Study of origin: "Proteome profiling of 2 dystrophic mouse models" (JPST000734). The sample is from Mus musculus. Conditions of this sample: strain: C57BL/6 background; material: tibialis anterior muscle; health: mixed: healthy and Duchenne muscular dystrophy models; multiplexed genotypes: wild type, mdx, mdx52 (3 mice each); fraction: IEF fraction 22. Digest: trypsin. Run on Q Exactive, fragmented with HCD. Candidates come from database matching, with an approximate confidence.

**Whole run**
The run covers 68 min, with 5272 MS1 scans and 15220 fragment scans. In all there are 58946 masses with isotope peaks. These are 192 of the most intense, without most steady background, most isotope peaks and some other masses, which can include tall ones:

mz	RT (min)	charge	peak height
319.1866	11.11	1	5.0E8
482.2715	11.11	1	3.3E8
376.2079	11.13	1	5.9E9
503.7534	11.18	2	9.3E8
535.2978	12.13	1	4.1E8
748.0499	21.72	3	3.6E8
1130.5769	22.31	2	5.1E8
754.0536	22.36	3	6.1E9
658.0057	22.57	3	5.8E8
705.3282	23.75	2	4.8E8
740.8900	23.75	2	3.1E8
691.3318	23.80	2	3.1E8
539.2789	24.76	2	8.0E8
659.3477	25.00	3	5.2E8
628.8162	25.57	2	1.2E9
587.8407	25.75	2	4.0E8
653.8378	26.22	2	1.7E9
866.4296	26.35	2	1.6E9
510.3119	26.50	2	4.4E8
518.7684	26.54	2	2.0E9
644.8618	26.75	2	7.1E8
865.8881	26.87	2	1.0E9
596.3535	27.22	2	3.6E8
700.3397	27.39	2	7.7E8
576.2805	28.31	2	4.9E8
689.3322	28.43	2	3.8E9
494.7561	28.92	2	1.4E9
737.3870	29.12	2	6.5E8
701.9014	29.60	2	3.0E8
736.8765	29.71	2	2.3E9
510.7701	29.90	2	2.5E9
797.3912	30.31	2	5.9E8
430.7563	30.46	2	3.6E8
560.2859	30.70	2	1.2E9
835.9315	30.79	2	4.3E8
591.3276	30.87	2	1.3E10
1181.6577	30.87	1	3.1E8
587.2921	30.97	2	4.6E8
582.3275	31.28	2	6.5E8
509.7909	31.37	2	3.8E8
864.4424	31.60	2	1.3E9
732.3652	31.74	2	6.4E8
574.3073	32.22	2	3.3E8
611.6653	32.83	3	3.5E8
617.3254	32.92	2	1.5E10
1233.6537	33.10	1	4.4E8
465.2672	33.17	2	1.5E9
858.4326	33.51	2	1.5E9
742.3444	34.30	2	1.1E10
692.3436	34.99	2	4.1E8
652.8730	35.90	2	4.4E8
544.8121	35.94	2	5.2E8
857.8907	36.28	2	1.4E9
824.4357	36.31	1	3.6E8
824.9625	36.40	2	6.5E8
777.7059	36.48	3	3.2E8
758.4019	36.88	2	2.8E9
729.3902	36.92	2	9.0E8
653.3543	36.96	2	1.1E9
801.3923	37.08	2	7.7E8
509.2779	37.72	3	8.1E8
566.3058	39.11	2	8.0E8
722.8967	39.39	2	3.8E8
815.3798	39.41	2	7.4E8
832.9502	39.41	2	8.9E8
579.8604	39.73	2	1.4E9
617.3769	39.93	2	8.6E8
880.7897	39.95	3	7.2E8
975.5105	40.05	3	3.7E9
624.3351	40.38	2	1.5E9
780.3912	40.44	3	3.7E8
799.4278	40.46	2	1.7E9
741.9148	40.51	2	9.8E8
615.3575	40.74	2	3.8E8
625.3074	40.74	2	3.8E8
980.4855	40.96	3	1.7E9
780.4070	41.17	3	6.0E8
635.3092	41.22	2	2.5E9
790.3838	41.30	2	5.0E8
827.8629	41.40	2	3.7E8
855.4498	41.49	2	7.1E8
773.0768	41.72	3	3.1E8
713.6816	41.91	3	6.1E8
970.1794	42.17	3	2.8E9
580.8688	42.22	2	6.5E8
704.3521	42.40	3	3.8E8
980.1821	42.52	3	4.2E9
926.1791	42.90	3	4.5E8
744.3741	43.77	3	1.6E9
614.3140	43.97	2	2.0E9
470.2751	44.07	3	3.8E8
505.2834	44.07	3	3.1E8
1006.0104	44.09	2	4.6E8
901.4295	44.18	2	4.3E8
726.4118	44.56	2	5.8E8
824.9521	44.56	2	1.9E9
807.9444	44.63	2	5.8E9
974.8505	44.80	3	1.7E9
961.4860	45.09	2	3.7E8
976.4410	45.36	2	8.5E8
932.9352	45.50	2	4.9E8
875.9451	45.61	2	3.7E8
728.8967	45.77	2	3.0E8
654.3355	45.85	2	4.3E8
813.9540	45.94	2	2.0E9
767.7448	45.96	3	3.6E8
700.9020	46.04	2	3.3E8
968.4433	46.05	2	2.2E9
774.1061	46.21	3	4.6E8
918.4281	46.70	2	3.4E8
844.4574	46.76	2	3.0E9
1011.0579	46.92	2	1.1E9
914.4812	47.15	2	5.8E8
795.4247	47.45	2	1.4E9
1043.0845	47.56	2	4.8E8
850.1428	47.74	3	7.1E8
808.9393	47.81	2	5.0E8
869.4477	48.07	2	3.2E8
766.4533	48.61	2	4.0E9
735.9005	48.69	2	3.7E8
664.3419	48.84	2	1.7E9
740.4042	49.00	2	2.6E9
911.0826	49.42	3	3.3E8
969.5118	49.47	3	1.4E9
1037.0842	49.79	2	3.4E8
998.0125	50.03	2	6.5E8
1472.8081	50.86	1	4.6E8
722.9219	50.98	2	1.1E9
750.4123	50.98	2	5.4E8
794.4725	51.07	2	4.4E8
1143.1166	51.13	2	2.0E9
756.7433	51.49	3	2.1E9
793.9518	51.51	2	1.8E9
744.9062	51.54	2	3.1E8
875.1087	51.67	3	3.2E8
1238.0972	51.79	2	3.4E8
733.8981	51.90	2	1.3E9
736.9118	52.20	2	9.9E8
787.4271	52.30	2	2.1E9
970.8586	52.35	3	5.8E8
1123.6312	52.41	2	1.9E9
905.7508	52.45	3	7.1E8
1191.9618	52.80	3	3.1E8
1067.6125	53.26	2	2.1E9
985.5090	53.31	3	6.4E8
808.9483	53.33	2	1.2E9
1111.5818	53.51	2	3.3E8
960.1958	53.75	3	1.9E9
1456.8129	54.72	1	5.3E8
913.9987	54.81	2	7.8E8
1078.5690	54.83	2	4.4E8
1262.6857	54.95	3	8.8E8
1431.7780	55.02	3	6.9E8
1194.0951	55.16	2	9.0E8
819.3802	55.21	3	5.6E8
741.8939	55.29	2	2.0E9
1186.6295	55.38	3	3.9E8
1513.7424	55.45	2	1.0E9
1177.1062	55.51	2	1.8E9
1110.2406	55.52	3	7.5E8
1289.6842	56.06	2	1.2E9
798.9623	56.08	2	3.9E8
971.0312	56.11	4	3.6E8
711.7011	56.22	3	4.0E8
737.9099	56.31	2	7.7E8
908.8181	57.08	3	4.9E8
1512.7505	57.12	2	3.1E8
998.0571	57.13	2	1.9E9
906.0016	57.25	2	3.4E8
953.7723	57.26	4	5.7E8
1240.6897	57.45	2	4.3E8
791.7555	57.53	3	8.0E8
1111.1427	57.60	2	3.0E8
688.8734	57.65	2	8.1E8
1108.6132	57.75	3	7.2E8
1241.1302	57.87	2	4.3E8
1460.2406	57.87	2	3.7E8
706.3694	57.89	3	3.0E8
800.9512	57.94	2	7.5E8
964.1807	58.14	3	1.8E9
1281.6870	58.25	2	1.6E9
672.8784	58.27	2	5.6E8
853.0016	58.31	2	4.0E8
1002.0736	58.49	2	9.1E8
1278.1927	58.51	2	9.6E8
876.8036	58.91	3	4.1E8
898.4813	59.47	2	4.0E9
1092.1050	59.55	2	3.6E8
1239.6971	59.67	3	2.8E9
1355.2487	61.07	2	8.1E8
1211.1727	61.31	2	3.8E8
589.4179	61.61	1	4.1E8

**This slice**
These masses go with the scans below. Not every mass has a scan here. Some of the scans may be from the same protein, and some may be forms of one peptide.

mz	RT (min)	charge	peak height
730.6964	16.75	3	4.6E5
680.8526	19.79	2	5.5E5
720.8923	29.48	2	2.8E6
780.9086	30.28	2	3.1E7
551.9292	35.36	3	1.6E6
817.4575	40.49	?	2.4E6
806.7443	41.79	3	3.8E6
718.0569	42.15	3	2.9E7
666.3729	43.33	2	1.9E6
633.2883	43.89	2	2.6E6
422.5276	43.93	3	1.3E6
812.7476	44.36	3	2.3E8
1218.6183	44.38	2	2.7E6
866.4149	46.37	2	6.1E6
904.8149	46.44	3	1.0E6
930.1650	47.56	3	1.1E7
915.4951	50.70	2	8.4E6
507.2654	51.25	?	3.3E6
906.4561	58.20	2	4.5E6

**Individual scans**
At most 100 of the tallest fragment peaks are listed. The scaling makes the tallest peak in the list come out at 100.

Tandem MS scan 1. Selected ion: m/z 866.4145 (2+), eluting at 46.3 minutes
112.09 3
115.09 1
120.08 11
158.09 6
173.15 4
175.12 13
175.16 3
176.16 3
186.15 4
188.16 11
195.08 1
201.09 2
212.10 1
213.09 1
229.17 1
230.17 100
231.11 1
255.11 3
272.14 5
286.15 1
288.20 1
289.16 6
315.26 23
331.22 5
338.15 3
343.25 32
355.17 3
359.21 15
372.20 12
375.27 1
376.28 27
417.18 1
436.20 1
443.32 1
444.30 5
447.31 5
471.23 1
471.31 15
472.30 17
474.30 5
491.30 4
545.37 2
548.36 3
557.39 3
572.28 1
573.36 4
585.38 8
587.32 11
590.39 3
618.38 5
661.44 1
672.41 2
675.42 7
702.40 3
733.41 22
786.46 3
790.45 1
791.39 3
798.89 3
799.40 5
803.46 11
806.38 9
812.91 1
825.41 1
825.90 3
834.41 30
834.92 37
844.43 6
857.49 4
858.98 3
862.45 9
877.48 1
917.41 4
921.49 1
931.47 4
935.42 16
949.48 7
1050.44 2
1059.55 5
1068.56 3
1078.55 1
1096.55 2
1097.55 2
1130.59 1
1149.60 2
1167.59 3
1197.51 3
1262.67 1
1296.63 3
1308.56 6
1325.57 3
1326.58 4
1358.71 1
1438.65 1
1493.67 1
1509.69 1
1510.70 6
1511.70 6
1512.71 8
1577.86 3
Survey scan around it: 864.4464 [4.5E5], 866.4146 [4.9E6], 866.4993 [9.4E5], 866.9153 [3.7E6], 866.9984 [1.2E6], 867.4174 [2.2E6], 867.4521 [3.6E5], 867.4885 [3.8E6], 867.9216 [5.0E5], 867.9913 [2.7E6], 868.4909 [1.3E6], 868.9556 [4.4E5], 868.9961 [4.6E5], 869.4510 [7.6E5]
ID: (tmt)-IQFN(deam)ESFAEM(ox)NR
Confidence: secure
What each peak is: R-NH3 immonium at 112.09 | F immonium at 120.08 | y1-NH3 at 158.09 | y1 at 175.12 | tag ion at 230.17 | y2-NH3 at 272.14 | y2 at 289.16 | a1 at 315.26 | b1 at 343.25 | y3-CH4SO at 372.20 | y3 at 436.20 | a2 at 443.32 | b2 at 471.31 | y5-CH4SO at 572.28 | a3 at 590.39 | b3 at 618.38 | b4 at 733.41 | y7-CH4SO at 806.38 | parent-CH4SO^2+ at 834.41 | parent-CH4SO^2+ 13C at 834.92 | b5 at 862.45 | a6 at 921.49 | b6-H2O at 931.47 | y8-CH4SO at 935.42 | b6 at 949.48 | y9-CH4SO at 1050.44 | a7 at 1068.56 | b7-H2O at 1078.55 | b7 at 1096.55 | b7 13C at 1097.55 | b8 at 1167.59 | y10-CH4SO at 1197.51 | b9 at 1296.63 | y11-CH4SO at 1325.57 | y11-CH4SO 13C at 1326.58

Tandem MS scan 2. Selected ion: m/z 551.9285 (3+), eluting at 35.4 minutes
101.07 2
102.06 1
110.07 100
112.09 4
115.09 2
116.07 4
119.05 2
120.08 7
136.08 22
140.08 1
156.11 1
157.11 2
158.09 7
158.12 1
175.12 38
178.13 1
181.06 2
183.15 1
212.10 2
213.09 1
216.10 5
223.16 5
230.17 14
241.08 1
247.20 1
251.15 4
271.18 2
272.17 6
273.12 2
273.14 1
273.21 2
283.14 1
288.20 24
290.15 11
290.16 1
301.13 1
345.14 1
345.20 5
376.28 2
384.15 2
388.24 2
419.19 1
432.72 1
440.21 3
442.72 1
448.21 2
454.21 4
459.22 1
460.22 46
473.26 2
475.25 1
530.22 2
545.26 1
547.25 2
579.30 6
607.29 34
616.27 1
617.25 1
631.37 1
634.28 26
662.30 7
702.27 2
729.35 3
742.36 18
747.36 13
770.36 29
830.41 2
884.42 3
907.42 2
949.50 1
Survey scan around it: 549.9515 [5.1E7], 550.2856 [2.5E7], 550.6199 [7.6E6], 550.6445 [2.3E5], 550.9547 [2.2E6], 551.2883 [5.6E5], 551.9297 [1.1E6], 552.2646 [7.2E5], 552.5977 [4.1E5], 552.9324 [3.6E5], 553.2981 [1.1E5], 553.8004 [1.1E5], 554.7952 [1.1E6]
ID: (tmt)-DDFYHLSQEDR
Confidence: secure
What each peak is: Q immonium at 101.07 | E immonium at 102.06 | H immonium at 110.07 | R-NH3 immonium at 112.09 | F immonium at 120.08 | Y immonium at 136.08 | y1-H2O at 157.11 | y1-NH3 at 158.09 | y1 at 175.12 | int SQ at 216.10 | int HL-CO at 223.16 | tag ion at 230.17 | int HL at 251.15 | y2-NH3 at 273.12 | int YH-CO at 273.14 | y2 at 290.15 | int YH at 301.13 | int SQE at 345.14 | b1 at 345.20 | y3 at 419.19 | y7^2+ at 442.72 | b5^2+ at 454.21 | b2 at 460.22 | y4-NH3 at 530.22 | b7-H2O^2+ at 545.26 | y4 at 547.25 | a3 at 579.30 | b3 at 607.29 | y5-H2O at 616.27 | y5-NH3 at 617.25 | y5 at 634.28 | y6-H2O at 729.35 | a4 at 742.36 | y6 at 747.36 | b4 at 770.36 | y7 at 884.42 | b5 at 907.42

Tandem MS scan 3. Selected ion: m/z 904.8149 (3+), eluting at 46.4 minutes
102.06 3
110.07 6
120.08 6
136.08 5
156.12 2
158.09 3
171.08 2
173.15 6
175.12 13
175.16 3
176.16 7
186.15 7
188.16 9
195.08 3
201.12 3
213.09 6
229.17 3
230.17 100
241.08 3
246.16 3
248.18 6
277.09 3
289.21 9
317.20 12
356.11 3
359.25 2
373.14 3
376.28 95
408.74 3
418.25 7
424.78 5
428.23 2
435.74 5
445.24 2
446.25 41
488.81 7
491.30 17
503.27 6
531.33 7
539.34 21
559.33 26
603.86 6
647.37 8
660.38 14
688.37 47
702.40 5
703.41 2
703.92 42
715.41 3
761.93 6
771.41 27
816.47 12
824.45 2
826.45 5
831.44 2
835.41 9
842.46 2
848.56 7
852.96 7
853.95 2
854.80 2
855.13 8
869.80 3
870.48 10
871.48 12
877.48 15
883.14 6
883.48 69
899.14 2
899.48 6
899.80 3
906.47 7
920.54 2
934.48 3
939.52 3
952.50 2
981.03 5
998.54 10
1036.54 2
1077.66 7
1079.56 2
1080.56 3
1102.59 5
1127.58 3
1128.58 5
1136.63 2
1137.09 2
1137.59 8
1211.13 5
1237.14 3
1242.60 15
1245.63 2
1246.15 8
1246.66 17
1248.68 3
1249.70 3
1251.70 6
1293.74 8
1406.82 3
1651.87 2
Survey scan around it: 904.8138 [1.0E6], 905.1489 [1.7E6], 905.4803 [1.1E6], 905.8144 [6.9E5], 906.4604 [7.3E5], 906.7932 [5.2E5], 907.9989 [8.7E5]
ID: (tmt)-SELEM(ox)VQEDLSETQK(tmt)DK(tmt)
Confidence: secure
What each peak is: E immonium at 102.06 | int LS at 201.12 | tag ion at 230.17 | y2^2+ at 246.16 | int EM(ox) at 277.09 | a1 at 289.21 | b1 at 317.20 | y1-NH3 at 359.25 | int QED at 373.14 | y1 at 376.28 | a2 at 418.25 | y3^2+ at 424.78 | b2-H2O at 428.23 | b2 at 446.25 | y4^2+ at 488.81 | y2 at 491.30 | a3 at 531.33 | y5^2+ at 539.34 | b3 at 559.33 | y6^2+ at 603.86 | y7^2+ at 647.37 | a4 at 660.38 | b4 at 688.37 | int TQK(tmt)D at 702.40 | y8^2+ at 703.92 | b5-CH4SO at 771.41 | b5 at 835.41 | y3 at 848.56 | b6-CH4SO at 870.48 | parent-CH4SO^3+ at 883.48 | parent-NH3^3+ at 899.14 | b6 at 934.48 | y12^2+ at 939.52 | b7-CH4SO at 998.54 | y5 at 1077.66 | b8-CH4SO at 1127.58 | b9-CH4SO at 1242.60 | y7 at 1293.74 | y8 at 1406.82

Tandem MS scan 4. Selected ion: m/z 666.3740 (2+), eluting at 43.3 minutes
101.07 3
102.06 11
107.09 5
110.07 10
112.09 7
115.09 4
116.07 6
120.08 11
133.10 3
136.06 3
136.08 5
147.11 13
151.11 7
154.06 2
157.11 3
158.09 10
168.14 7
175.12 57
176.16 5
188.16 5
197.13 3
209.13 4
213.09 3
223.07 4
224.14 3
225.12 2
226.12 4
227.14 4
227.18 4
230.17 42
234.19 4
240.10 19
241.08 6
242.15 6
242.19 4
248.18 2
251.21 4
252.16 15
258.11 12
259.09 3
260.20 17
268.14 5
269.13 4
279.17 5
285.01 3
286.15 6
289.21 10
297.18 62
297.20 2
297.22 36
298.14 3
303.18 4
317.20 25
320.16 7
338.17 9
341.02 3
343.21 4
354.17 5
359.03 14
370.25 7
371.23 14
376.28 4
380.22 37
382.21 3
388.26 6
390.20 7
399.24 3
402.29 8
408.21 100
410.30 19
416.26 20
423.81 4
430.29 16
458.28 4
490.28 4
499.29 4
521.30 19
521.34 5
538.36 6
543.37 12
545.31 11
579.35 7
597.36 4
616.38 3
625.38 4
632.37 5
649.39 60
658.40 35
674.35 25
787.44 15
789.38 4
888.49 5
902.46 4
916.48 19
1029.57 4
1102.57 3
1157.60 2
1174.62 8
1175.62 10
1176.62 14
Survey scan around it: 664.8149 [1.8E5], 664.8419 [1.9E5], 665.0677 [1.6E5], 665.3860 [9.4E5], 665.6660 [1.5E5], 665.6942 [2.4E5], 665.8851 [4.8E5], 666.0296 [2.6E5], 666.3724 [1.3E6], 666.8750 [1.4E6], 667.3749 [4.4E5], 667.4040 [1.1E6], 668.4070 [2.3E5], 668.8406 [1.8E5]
ID: (tmt)-SILDEELQR
Confidence: secure
What each peak is: Q immonium at 101.07 | E immonium at 102.06 | R-NH3 immonium at 112.09 | y1-H2O at 157.11 | y1-NH3 at 158.09 | y1 at 175.12 | tag ion at 230.17 | y2-NH3 at 286.15 | a1 at 289.21 | y2 at 303.18 | b1 at 317.20 | y3-NH3 at 399.24 | a2 at 402.29 | y3 at 416.26 | b2 at 430.29 | b3 at 543.37 | y4 at 545.31 | b4 at 658.40 | y5 at 674.35 | b5 at 787.44 | y6 at 789.38 | a6 at 888.49 | y7 at 902.46 | b6 at 916.48 | b7 at 1029.57

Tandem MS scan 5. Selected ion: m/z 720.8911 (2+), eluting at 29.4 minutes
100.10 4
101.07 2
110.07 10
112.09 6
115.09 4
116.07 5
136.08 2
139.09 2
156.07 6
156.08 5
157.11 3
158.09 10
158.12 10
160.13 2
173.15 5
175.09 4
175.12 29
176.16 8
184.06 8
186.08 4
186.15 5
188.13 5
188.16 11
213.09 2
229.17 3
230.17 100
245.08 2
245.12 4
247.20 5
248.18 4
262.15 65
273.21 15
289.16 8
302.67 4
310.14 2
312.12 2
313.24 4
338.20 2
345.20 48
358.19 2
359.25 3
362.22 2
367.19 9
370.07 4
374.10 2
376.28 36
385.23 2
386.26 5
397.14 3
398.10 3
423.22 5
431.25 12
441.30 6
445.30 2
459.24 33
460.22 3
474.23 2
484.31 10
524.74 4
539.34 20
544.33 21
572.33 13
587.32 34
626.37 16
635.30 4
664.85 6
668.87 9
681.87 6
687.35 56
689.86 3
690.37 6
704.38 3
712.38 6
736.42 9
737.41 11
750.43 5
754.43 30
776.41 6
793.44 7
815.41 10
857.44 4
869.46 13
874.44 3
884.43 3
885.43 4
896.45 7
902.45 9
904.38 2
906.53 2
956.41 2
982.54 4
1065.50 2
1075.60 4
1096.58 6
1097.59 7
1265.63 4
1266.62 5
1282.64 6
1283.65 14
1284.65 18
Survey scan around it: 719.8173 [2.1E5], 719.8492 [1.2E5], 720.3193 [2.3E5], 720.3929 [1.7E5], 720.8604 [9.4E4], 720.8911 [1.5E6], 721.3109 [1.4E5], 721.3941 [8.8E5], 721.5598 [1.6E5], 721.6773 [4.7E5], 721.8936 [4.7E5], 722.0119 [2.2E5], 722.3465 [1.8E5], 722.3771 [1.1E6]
ID: (tmt)-N(deam)NIDQSYK(tmt)
Confidence: secure
What each peak is: Q immonium at 101.07 | Y immonium at 136.08 | tag ion at 230.17 | b1 at 345.20 | y1-NH3 at 359.25 | y1 at 376.28 | a2 at 431.25 | b2 at 459.24 | y2 at 539.34 | a3 at 544.33 | b3 at 572.33 | y3 at 626.37 | b4 at 687.35 | parent-NH3^2+ at 712.38 | y4-H2O at 736.42 | y4-NH3 at 737.41 | y4 at 754.43 | b5 at 815.41 | y5 at 869.46 | a6 at 874.44 | b6-H2O at 884.43 | b6 at 902.45 | y6 at 982.54 | b7 at 1065.50 | y7 at 1096.58 | y7 13C at 1097.59

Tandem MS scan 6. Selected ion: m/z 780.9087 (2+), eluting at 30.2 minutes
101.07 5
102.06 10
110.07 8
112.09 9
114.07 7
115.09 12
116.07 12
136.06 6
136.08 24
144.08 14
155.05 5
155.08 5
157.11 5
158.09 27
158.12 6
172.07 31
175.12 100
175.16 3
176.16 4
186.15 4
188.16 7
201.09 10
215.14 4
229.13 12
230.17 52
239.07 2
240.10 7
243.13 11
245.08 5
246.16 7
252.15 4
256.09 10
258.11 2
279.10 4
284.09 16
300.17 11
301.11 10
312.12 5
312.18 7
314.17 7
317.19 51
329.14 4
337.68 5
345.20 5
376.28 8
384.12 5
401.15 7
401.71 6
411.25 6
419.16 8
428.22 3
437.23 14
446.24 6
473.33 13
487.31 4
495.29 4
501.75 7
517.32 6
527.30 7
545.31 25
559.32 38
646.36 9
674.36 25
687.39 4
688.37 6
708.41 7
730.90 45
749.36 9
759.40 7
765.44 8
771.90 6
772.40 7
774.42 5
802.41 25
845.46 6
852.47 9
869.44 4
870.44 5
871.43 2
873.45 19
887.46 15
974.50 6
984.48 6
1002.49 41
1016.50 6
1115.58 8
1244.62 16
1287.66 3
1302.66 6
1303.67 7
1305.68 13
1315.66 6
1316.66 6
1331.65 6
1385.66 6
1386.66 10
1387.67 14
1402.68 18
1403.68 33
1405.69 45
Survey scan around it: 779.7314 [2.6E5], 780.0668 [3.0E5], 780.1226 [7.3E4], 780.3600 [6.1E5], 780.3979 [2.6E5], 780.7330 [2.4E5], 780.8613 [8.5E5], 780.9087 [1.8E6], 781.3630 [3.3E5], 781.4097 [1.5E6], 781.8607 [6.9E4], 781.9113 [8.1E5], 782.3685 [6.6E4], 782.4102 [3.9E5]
ID: (tmt)-SK(succ)EQAELEAAR
Confidence: probable
What each peak is: Q immonium at 101.07 | E immonium at 102.06 | R-NH3 immonium at 112.09 | y1-H2O at 157.11 | y1-NH3 at 158.09 | y1 at 175.12 | int AE at 201.09 | int EL-CO at 215.14 | y2-NH3 at 229.13 | tag ion at 230.17 | int EQ-H2O at 240.10 | int EL at 243.13 | y2 at 246.16 | int EQ at 258.11 | y3-NH3 at 300.17 | int AEL at 314.17 | y3 at 317.19 | int EQA at 329.14 | y4-H2O at 428.22 | b5^2+ at 437.23 | y4 at 446.24 | b6^2+ at 501.75 | a2 at 517.32 | b2-H2O at 527.30 | b2 at 545.31 | y5 at 559.32 | a3 at 646.36 | b3 at 674.36 | y6 at 688.37 | y7 at 759.40 | parent-H2O^2+ at 771.90 | parent-H2O^2+ 13C at 772.40 | a4 at 774.42 | b4 at 802.41 | a5 at 845.46 | y8-H2O at 869.44 | b5 at 873.45 | y8 at 887.46 | a6 at 974.50 | b6-H2O at 984.48 | b6 at 1002.49 | y9 at 1016.50 | b7 at 1115.58 | b8 at 1244.62 | a9 at 1287.66 | b9 at 1315.66 | b9 13C at 1316.66

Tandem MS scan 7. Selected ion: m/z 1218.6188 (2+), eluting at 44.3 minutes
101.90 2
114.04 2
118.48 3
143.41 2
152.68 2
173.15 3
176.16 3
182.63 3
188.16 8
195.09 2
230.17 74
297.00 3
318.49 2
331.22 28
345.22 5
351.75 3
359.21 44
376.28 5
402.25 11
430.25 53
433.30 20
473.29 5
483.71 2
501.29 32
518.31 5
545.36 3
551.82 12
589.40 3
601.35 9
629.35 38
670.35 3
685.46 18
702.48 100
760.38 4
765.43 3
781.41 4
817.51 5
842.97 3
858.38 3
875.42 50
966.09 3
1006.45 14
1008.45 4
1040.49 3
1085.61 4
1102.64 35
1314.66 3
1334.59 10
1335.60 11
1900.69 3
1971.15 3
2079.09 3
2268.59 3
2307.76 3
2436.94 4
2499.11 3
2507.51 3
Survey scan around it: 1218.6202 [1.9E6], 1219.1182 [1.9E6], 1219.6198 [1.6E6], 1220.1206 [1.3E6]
ID: (tmt)-EAAQMDMVNDGVEDLRGK(tmt)
Confidence: secure
What each peak is: tag ion at 230.17 | a1 at 331.22 | b1 at 359.21 | y1 at 376.28 | a2 at 402.25 | b2 at 430.25 | y2 at 433.30 | a3 at 473.29 | b3 at 501.29 | y3 at 589.40 | a4 at 601.35 | b4 at 629.35 | y4-NH3 at 685.46 | y4 at 702.48 | b5 at 760.38 | y12^2+ at 781.41 | y5 at 817.51 | b6-NH3 at 858.38 | b6 at 875.42 | b7 at 1006.45 | y8-NH3 at 1085.61 | y8 at 1102.64 | b10 at 1334.59 | b10 13C at 1335.60

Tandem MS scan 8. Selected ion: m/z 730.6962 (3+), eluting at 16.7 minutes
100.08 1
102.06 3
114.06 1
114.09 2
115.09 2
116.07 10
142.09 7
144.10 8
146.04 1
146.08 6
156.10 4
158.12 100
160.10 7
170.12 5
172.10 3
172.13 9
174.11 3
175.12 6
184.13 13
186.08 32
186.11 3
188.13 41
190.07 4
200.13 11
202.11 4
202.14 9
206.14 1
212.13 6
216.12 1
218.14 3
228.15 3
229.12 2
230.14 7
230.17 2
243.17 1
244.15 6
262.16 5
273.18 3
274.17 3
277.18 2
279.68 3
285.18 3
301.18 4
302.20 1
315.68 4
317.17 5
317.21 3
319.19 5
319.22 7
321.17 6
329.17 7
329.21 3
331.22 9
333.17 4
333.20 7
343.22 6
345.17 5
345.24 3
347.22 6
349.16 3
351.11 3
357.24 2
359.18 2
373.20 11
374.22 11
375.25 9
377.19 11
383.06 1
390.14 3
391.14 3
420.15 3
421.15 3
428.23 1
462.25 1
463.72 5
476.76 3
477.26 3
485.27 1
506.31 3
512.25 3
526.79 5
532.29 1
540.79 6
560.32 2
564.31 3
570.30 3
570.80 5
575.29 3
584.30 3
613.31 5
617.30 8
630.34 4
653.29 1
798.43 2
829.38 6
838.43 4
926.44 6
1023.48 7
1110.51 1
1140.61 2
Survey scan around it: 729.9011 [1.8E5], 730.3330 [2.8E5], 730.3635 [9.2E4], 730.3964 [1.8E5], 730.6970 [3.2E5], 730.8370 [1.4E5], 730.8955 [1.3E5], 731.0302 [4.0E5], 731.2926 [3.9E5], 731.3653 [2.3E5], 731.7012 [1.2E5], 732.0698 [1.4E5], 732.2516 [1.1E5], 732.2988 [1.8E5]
ID: (tmt)-ERDPAGPQSPPPDQDAQR
Confidence: secure
What each peak is: E immonium at 102.06 | y1 at 175.12 | tag ion at 230.17 | b3^2+ at 315.68 | a1 at 331.22 | y3 at 374.22 | b6^2+ at 428.23 | y8^2+ at 463.72 | b7^2+ at 476.76 | b7^2+ 13C at 477.26 | y9^2+ at 512.25 | b8^2+ at 540.79 | b9-H2O^2+ at 575.29 | b9^2+ at 584.30 | b3-NH3 at 613.31 | y5 at 617.30 | b3 at 630.34 | b5 at 798.43 | y7 at 829.38 | b6-NH3 at 838.43 | y8 at 926.44 | y9 at 1023.48 | y10 at 1110.51

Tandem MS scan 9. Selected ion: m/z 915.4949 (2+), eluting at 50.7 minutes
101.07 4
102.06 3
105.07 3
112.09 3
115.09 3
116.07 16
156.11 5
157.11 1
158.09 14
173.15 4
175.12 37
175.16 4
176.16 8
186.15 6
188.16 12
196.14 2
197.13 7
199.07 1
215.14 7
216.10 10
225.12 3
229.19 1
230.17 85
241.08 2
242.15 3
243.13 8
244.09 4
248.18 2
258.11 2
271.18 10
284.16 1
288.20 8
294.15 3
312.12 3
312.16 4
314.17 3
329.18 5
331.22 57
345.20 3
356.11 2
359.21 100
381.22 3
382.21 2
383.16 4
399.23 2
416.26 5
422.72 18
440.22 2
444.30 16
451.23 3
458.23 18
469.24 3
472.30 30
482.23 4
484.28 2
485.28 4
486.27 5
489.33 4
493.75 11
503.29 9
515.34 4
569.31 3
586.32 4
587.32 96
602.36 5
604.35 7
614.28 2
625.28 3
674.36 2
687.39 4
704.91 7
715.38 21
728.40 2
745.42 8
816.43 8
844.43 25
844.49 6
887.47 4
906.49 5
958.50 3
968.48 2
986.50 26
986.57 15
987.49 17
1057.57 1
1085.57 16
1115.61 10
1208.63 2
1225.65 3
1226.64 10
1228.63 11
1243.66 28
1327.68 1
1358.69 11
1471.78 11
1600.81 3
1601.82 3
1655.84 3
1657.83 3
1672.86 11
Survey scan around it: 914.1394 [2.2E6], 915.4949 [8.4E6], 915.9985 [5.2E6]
ID: (tmt)-EIDQEAAVE(me)VSQLR
Confidence: probable
What each peak is: Q immonium at 101.07 | E immonium at 102.06 | R-NH3 immonium at 112.09 | y1-H2O at 157.11 | y1-NH3 at 158.09 | y1 at 175.12 | int VE(me)-CO at 215.14 | int SQ at 216.10 | int VE(me)-H2O at 225.12 | tag ion at 230.17 | int QL at 242.15 | int VE(me) at 243.13 | int DQ at 244.09 | int QE at 258.11 | y2-NH3 at 271.18 | y2 at 288.20 | int AVE(me) at 314.17 | int SQL at 329.18 | a1 at 331.22 | b1 at 359.21 | y3-NH3 at 399.23 | y3 at 416.26 | a2 at 444.30 | b2 at 472.30 | y4-H2O at 485.28 | y4-NH3 at 486.27 | y4 at 503.29 | b3-H2O at 569.31 | b3 at 587.32 | y5 at 602.36 | a4 at 687.39 | b4 at 715.38 | y6-NH3 at 728.40 | y6 at 745.42 | a5 at 816.43 | b5 at 844.43 | y7 at 844.49 | parent-H2O^2+ at 906.49 | a7 at 958.50 | b7-H2O at 968.48 | b7 at 986.50 | y9 at 986.57 | a8 at 1057.57 | b8 at 1085.57 | y10 at 1115.61 | y11-H2O at 1225.65 | y11-NH3 at 1226.64 | b9 at 1228.63 | y11 at 1243.66 | b10 at 1327.68 | y12 at 1358.69 | y13 at 1471.78

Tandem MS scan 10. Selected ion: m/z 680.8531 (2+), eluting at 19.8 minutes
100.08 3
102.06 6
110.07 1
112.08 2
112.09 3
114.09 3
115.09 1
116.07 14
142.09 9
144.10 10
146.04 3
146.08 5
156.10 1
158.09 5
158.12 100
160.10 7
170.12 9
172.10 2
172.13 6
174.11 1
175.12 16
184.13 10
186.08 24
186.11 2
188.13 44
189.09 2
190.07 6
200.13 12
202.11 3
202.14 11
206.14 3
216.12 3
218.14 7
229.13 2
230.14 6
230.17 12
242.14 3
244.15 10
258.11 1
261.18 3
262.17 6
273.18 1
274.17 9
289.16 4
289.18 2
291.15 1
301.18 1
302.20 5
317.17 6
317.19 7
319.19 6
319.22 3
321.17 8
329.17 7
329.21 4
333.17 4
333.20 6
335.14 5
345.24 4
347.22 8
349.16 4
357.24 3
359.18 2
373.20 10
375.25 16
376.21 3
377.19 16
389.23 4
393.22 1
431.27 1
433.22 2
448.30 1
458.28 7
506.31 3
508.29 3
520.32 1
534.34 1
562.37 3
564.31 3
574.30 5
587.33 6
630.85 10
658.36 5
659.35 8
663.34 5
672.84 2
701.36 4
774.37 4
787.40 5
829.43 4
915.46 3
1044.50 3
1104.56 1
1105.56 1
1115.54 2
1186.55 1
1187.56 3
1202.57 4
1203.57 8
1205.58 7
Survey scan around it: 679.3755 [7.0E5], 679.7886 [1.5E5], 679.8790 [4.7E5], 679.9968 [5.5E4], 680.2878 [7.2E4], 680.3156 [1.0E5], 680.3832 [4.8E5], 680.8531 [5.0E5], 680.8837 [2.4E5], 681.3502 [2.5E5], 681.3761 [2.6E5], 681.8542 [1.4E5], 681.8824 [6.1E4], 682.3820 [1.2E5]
ID: (tmt)-K(succ)EAEQEAAR
Confidence: uncertain
What each peak is: E immonium at 102.06 | R-NH3 immonium at 112.09 | y1-NH3 at 158.09 | y1 at 175.12 | y2-NH3 at 229.13 | tag ion at 230.17 | y3 at 317.19 | b1 at 458.28 | y5 at 574.30 | b2 at 587.33 | b3 at 658.36 | y7 at 774.37 | b4 at 787.40 | b5 at 915.46 | b6 at 1044.50 | b7 at 1115.54

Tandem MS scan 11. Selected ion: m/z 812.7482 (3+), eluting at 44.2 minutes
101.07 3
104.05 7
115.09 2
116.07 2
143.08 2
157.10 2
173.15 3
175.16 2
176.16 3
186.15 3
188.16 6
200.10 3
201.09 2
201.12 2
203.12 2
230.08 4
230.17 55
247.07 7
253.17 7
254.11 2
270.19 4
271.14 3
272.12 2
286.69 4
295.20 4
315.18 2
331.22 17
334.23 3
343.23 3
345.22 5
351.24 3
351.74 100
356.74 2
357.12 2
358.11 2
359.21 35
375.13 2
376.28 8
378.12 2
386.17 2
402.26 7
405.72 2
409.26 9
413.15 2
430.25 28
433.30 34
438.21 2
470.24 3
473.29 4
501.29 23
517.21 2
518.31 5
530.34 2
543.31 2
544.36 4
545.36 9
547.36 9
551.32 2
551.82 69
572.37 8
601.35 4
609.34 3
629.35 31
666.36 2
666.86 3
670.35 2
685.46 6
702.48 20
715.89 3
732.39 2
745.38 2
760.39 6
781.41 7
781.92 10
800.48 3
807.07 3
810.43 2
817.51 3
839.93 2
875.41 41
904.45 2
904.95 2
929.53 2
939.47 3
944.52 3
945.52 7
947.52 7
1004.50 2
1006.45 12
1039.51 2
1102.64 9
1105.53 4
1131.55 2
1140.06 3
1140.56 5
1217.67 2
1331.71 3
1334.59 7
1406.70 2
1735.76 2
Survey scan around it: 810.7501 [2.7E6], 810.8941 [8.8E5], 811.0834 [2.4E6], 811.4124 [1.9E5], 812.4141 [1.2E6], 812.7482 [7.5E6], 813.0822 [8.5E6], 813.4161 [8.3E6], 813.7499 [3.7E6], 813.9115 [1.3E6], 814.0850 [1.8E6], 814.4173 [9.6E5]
Same neutral mass as scan 7, in a different charge state and at about the same time. The peaks in common include that scan's b7, b10, y1, y2, y4, y5, y8 and y12^2+.
ID: (tmt)-EAAQMDMVNDGVEDLRGK(tmt)
Confidence: secure
What each peak is: Q immonium at 101.07 | M immonium at 104.05 | int AA-CO at 115.09 | int AA at 143.08 | int GV at 157.10 | int AQ at 200.10 | int ND at 230.08 | tag ion at 230.17 | int MD at 247.07 | int LR at 270.19 | int AAQ at 271.14 | int DGV at 272.12 | y3-NH3^2+ at 286.69 | y3^2+ at 295.20 | a1 at 331.22 | y4-NH3^2+ at 343.23 | y4^2+ at 351.74 | b1 at 359.21 | int QMD at 375.13 | y1 at 376.28 | int MDM at 378.12 | int VNDG at 386.17 | a2 at 402.26 | y5^2+ at 409.26 | b2 at 430.25 | y2 at 433.30 | a3 at 473.29 | b3 at 501.29 | y8-NH3^2+ at 543.31 | y8^2+ at 551.82 | y3-NH3 at 572.37 | a4 at 601.35 | y9^2+ at 609.34 | b4 at 629.35 | y10^2+ at 666.36 | y10^2+ 13C at 666.86 | y4-NH3 at 685.46 | y4 at 702.48 | y11^2+ at 715.89 | a5 at 732.39 | b5 at 760.39 | y12^2+ at 781.41 | y12^2+ 13C at 781.92 | y5-NH3 at 800.48 | parent-NH3^3+ at 807.07 | y5 at 817.51 | b6 at 875.41 | y14^2+ at 904.45 | y14^2+ 13C at 904.95 | y6-NH3 at 929.53 | b7 at 1006.45 | y17^2+ at 1039.51 | y8 at 1102.64 | b8 at 1105.53 | y9 at 1217.67 | y10 at 1331.71 | b10 at 1334.59

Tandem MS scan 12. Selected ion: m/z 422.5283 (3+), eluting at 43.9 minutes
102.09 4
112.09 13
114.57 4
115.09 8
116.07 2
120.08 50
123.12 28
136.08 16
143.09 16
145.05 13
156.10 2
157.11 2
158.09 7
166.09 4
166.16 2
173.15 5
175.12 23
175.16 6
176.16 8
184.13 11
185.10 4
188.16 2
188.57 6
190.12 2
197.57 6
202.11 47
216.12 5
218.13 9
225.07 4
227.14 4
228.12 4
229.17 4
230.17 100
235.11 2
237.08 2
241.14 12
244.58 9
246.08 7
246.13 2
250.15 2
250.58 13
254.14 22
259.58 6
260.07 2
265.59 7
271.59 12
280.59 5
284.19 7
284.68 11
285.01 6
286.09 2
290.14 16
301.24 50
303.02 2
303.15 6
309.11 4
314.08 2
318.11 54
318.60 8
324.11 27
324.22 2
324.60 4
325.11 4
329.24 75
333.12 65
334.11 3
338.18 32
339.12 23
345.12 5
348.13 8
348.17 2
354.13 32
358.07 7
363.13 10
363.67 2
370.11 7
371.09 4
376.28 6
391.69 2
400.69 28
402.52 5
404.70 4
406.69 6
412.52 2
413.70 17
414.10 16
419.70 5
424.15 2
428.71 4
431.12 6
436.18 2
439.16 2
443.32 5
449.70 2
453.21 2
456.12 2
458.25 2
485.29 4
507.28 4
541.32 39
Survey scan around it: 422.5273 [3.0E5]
ID: (tmt)-VPDFSDYR with a calcium ion in place of two protons (+37.947 Da) (unlocalised)
Confidence: probable
What each peak is: R-NH3 immonium at 112.09 | F immonium at 120.08 | Y immonium at 136.08 | y1-H2O at 157.11 | y1-NH3 at 158.09 | y1 at 175.12 | tag ion at 230.17 | y3-H2O^2+ at 237.08 | y3^2+ at 246.08 | y4-H2O^2+ at 280.59 | a1 at 301.24 | b1 at 329.24 | y2 at 338.18 | y5-H2O^2+ at 354.13 | y5^2+ at 363.13 | b3 at 541.32

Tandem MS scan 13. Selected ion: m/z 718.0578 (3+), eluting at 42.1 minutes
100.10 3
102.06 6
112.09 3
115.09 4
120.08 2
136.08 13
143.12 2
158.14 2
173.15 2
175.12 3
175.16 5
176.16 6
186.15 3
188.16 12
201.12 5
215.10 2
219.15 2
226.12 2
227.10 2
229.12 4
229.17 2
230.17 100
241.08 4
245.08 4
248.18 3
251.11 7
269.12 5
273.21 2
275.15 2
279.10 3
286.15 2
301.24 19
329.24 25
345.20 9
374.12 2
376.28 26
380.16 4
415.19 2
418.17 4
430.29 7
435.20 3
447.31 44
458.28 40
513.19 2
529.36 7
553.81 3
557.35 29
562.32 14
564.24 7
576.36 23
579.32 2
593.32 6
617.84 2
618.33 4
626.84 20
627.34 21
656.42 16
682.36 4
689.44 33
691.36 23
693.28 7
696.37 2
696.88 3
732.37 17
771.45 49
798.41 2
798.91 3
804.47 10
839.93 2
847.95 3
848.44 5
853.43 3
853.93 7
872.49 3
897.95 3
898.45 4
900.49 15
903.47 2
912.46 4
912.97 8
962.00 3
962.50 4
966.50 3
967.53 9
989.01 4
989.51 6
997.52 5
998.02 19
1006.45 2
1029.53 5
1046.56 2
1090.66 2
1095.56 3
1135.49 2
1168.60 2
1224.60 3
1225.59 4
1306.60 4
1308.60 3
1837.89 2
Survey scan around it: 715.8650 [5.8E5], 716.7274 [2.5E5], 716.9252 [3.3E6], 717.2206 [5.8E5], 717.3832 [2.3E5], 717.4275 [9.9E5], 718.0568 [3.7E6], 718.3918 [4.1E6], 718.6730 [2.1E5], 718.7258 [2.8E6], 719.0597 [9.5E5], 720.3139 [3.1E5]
ID: (tmt)-VEVVDEERYDIEAK(tmt)
Confidence: secure
What each peak is: E immonium at 102.06 | R-NH3 immonium at 112.09 | Y immonium at 136.08 | int EV-CO at 201.12 | int VD at 215.10 | int EV at 229.12 | tag ion at 230.17 | int DE at 245.08 | int YD at 279.10 | int ER at 286.15 | a1 at 301.24 | b1 at 329.24 | int DEE at 374.12 | y1 at 376.28 | int EER at 415.19 | a2 at 430.29 | int RYD at 435.20 | y2 at 447.31 | b2 at 458.28 | a3 at 529.36 | y7-NH3^2+ at 553.81 | b3 at 557.35 | y7^2+ at 562.32 | int ERYD at 564.24 | y3 at 576.36 | b8^2+ at 593.32 | y8-H2O^2+ at 617.84 | y8^2+ at 626.84 | y8^2+ 13C at 627.34 | b4 at 656.42 | y9-H2O^2+ at 682.36 | y4 at 689.44 | y9^2+ at 691.36 | b10^2+ at 732.37 | b5 at 771.45 | y11^2+ at 798.41 | y11^2+ 13C at 798.91 | y5 at 804.47 | y12^2+ at 847.95 | y12^2+ 13C at 848.44 | b12^2+ at 853.43 | b12^2+ 13C at 853.93 | a6 at 872.49 | b6 at 900.49 | y13-H2O^2+ at 903.47 | y13^2+ at 912.46 | y13^2+ 13C at 912.97 | y6 at 967.53 | b7 at 1029.53 | b8-NH3 at 1168.60

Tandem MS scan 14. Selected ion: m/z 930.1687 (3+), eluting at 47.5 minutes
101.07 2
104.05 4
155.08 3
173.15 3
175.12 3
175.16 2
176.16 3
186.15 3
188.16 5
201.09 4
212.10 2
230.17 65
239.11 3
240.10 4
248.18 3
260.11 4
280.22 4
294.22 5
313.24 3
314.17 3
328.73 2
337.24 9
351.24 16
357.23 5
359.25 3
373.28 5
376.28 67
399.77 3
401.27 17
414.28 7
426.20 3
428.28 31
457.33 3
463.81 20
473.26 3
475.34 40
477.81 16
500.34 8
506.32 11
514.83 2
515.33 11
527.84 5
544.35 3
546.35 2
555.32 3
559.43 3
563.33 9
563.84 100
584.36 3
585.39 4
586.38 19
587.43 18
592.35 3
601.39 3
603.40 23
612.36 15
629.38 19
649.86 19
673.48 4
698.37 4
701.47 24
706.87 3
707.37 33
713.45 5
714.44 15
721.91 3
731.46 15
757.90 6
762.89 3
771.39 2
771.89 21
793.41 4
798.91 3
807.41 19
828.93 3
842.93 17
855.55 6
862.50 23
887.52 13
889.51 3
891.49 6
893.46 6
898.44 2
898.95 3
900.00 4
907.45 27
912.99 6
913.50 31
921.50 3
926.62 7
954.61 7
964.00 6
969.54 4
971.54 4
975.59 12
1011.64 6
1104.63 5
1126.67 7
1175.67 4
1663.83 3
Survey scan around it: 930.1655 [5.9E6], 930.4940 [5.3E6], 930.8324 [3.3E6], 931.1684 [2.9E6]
ID: (tmt)-K(tmt)NPGVGN(deam)GDDEAAELMQQVK(tmt)
Confidence: secure
What each peak is: Q immonium at 101.07 | M immonium at 104.05 | int PG at 155.08 | int EA at 201.09 | int NP at 212.10 | tag ion at 230.17 | int MQ at 260.11 | b1^2+ at 294.22 | int AEL at 314.17 | b2^2+ at 351.24 | y1-NH3 at 359.25 | y1 at 376.28 | b3^2+ at 399.77 | int PGVGN(deam) at 426.20 | b4^2+ at 428.28 | y2-H2O at 457.33 | y2 at 475.34 | b5^2+ at 477.81 | b6^2+ at 506.32 | b7-NH3^2+ at 555.32 | a1 at 559.43 | b7^2+ at 563.84 | y3-H2O at 585.39 | y3-NH3 at 586.38 | b1 at 587.43 | b8^2+ at 592.35 | y3 at 603.40 | b9^2+ at 649.86 | a2 at 673.48 | b10-H2O^2+ at 698.37 | b2 at 701.47 | b10^2+ at 707.37 | y4-H2O at 713.45 | y4-NH3 at 714.44 | y4 at 731.46 | b11-H2O^2+ at 762.89 | b11^2+ at 771.89 | b12^2+ at 807.41 | b13^2+ at 842.93 | b4 at 855.55 | y5 at 862.50 | b14-NH3^2+ at 898.95 | b14^2+ at 907.45 | a5 at 926.62 | b5 at 954.61 | b15^2+ at 964.00 | y6 at 975.59 | b6 at 1011.64 | y7 at 1104.63 | b7 at 1126.67 | y8 at 1175.67

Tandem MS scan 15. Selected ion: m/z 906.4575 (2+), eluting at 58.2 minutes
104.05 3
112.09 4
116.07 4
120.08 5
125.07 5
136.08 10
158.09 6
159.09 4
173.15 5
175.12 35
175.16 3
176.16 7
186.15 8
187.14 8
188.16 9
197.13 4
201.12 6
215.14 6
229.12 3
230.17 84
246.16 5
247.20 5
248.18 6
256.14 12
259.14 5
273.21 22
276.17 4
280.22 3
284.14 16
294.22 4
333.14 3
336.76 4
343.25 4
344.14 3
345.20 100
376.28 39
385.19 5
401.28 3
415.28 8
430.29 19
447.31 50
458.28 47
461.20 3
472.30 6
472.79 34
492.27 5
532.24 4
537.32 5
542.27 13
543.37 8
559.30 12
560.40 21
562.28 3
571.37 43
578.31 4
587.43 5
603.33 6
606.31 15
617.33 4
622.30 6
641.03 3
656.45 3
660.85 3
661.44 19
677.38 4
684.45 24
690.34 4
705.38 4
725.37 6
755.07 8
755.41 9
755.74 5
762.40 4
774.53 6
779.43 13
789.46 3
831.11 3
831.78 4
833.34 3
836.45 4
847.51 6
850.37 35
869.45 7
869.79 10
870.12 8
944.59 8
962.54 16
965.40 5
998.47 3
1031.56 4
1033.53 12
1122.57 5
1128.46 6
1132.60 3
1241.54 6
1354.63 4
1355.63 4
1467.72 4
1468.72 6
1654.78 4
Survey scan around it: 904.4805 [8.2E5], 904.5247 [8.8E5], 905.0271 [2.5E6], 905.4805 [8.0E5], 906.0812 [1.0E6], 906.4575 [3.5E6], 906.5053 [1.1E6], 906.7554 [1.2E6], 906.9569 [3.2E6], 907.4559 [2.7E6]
ID: (tmt)-DLLLYDC(cam)MPWTR
Confidence: secure
What each peak is: M immonium at 104.05 | R-NH3 immonium at 112.09 | Y immonium at 136.08 | y1-NH3 at 158.09 | W immonium at 159.09 | y1 at 175.12 | tag ion at 230.17 | int PW-CO at 256.14 | y2-NH3 at 259.14 | y2 at 276.17 | int PW at 284.14 | b1 at 345.20 | int PWT at 385.19 | a2 at 430.29 | b2 at 458.28 | y4-NH3 at 542.27 | a3 at 543.37 | y4 at 559.30 | b3 at 571.37 | a4 at 656.45 | b4 at 684.45 | y5 at 690.34 | y6-NH3 at 833.34 | b5 at 847.51 | y6 at 850.37 | b6 at 962.54 | y7 at 965.40 | b7 at 1122.57 | y8 at 1128.46 | y9 at 1241.54 | y10 at 1354.63 | y10 13C at 1355.63 | y11 at 1467.72 | y11 13C at 1468.72

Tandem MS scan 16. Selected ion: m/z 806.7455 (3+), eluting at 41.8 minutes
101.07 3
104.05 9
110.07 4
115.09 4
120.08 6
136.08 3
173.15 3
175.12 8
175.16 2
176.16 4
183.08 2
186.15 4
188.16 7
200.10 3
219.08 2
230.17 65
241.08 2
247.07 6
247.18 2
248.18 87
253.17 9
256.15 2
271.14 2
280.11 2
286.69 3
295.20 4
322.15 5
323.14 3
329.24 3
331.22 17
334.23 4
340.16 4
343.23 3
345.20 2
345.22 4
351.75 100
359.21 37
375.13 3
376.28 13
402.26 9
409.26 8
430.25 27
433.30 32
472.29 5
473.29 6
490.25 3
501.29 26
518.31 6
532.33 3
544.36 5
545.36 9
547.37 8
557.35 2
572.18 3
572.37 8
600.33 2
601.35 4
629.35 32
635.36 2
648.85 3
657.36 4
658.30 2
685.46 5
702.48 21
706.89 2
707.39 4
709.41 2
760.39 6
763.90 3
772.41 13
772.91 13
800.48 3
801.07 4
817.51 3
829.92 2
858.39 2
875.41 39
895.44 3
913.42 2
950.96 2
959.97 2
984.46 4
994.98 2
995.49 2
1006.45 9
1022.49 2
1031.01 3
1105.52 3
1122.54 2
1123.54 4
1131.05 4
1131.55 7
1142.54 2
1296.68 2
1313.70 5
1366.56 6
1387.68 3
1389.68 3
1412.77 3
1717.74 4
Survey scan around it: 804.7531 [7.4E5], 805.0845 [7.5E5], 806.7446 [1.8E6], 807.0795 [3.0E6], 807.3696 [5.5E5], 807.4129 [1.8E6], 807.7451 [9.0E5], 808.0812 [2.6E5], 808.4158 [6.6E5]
Relative to scan 11, the neutral mass is about 18.01 Da lighter. Shared peaks include scan 11's b8, y1, y2, y3^2+, y4, y4^2+, y5 and y5^2+. Shifted by that mass, divided by the ion's charge: that scan's y9^2+ to 600.33, y10 to 1313.70, y10^2+ to 657.36, y11^2+ to 706.89, y12^2+ to 772.41.
ID: (tmt)-EAAQMDMVND(-h2o)GVEDLRGK(tmt)
Confidence: favoured
Close rivals: (tmt)-EAAQMDMVNDGVE(-h2o)DLRGK(tmt) [outside chance]
What each peak is (first sequence): Q immonium at 101.07 | M immonium at 104.05 | int AQ at 200.10 | int MD-CO at 219.08 | tag ion at 230.17 | int MD at 247.07 | int AAQ at 271.14 | y3-NH3^2+ at 286.69 | y3^2+ at 295.20 | a1 at 331.22 | y4-NH3^2+ at 343.23 | y4^2+ at 351.75 | b1 at 359.21 | int QMD at 375.13 | y1 at 376.28 | a2 at 402.26 | y5^2+ at 409.26 | b2 at 430.25 | y2 at 433.30 | a3 at 473.29 | b3 at 501.29 | y3-NH3 at 572.37 | y9^2+ at 600.33 | a4 at 601.35 | b4 at 629.35 | y10-NH3^2+ at 648.85 | y10^2+ at 657.36 | y4-NH3 at 685.46 | y4 at 702.48 | y11^2+ at 706.89 | b5 at 760.39 | y12-NH3^2+ at 763.90 | y12^2+ at 772.41 | y12^2+ 13C at 772.91 | y5-NH3 at 800.48 | parent-NH3^3+ at 801.07 | y5 at 817.51 | y13^2+ at 829.92 | b6-NH3 at 858.39 | b6 at 875.41 | y14^2+ at 895.44 | y15-NH3^2+ at 950.96 | b16-H2O^2+ at 984.46 | b7 at 1006.45 | b8 at 1105.52 | y10-NH3 at 1296.68 | y10 at 1313.70 | y11 at 1412.77

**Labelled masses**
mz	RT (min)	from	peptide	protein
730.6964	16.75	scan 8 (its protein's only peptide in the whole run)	(tmt)-ERDPAGPQSPPPDQDAQR	Ptpn13 (rests on one peptide)
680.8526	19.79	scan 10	(tmt)-K(succ)EAEQEAAR (only a guess)	Plec, if the peptide is right
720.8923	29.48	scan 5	(tmt)-N(deam)NIDQSYK(tmt)	Dhrs7
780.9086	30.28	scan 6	(tmt)-SK(succ)EQAELEAAR	Plec
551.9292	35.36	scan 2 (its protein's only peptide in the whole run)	(tmt)-DDFYHLSQEDR	Vezt (rests on one peptide)
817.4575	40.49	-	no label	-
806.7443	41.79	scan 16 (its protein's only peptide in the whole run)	(tmt)-EAAQMDMVND(-h2o)GVEDLRGK(tmt) (site uncertain)	Gstp1 (rests on one peptide)
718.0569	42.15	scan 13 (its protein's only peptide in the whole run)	(tmt)-VEVVDEERYDIEAK(tmt)	Tnni1 (rests on one peptide)
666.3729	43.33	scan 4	(tmt)-SILDEELQR	Plec
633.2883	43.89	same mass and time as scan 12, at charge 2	(tmt)-VPDFSDYR plus a calcium ion in place of two protons (+37.947 Da), site not determined	Uqcrfs1
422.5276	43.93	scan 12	(tmt)-VPDFSDYR with a calcium ion in place of two protons (+37.947 Da); the site is not settled	Uqcrfs1
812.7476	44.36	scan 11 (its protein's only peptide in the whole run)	(tmt)-EAAQMDMVNDGVEDLRGK(tmt)	Gstp1 (rests on one peptide)
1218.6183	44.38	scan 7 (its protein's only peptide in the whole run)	(tmt)-EAAQMDMVNDGVEDLRGK(tmt)	Gstp1 (rests on one peptide)
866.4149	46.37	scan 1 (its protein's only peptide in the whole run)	(tmt)-IQFN(deam)ESFAEM(ox)NR	Cox4i1 (rests on one peptide)
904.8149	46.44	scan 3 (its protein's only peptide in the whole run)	(tmt)-SELEM(ox)VQEDLSETQK(tmt)DK(tmt)	Golga3 (rests on one peptide)
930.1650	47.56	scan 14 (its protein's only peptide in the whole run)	(tmt)-K(tmt)NPGVGN(deam)GDDEAAELMQQVK(tmt)	Mapre1 (rests on one peptide)
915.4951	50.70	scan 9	(tmt)-EIDQEAAVE(me)VSQLR	Uqcrfs1
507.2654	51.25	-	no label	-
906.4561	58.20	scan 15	(tmt)-DLLLYDC(cam)MPWTR	Sntb2

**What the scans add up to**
- Scans 4 and 6: 2 peptides of Plectin (Plec, Q9QXS1). These scans cover residues 2106-2116 and 2348-2356 of its 4691 residues. Scan 10 may belong here too.
- Scans 9 and 12: 2 peptides of Cytochrome b-c1 complex subunit Rieske, mitochondrial (Uqcrfs1, Q9CR68). These scans cover residues 85-92 and 183-196 of its 274 residues.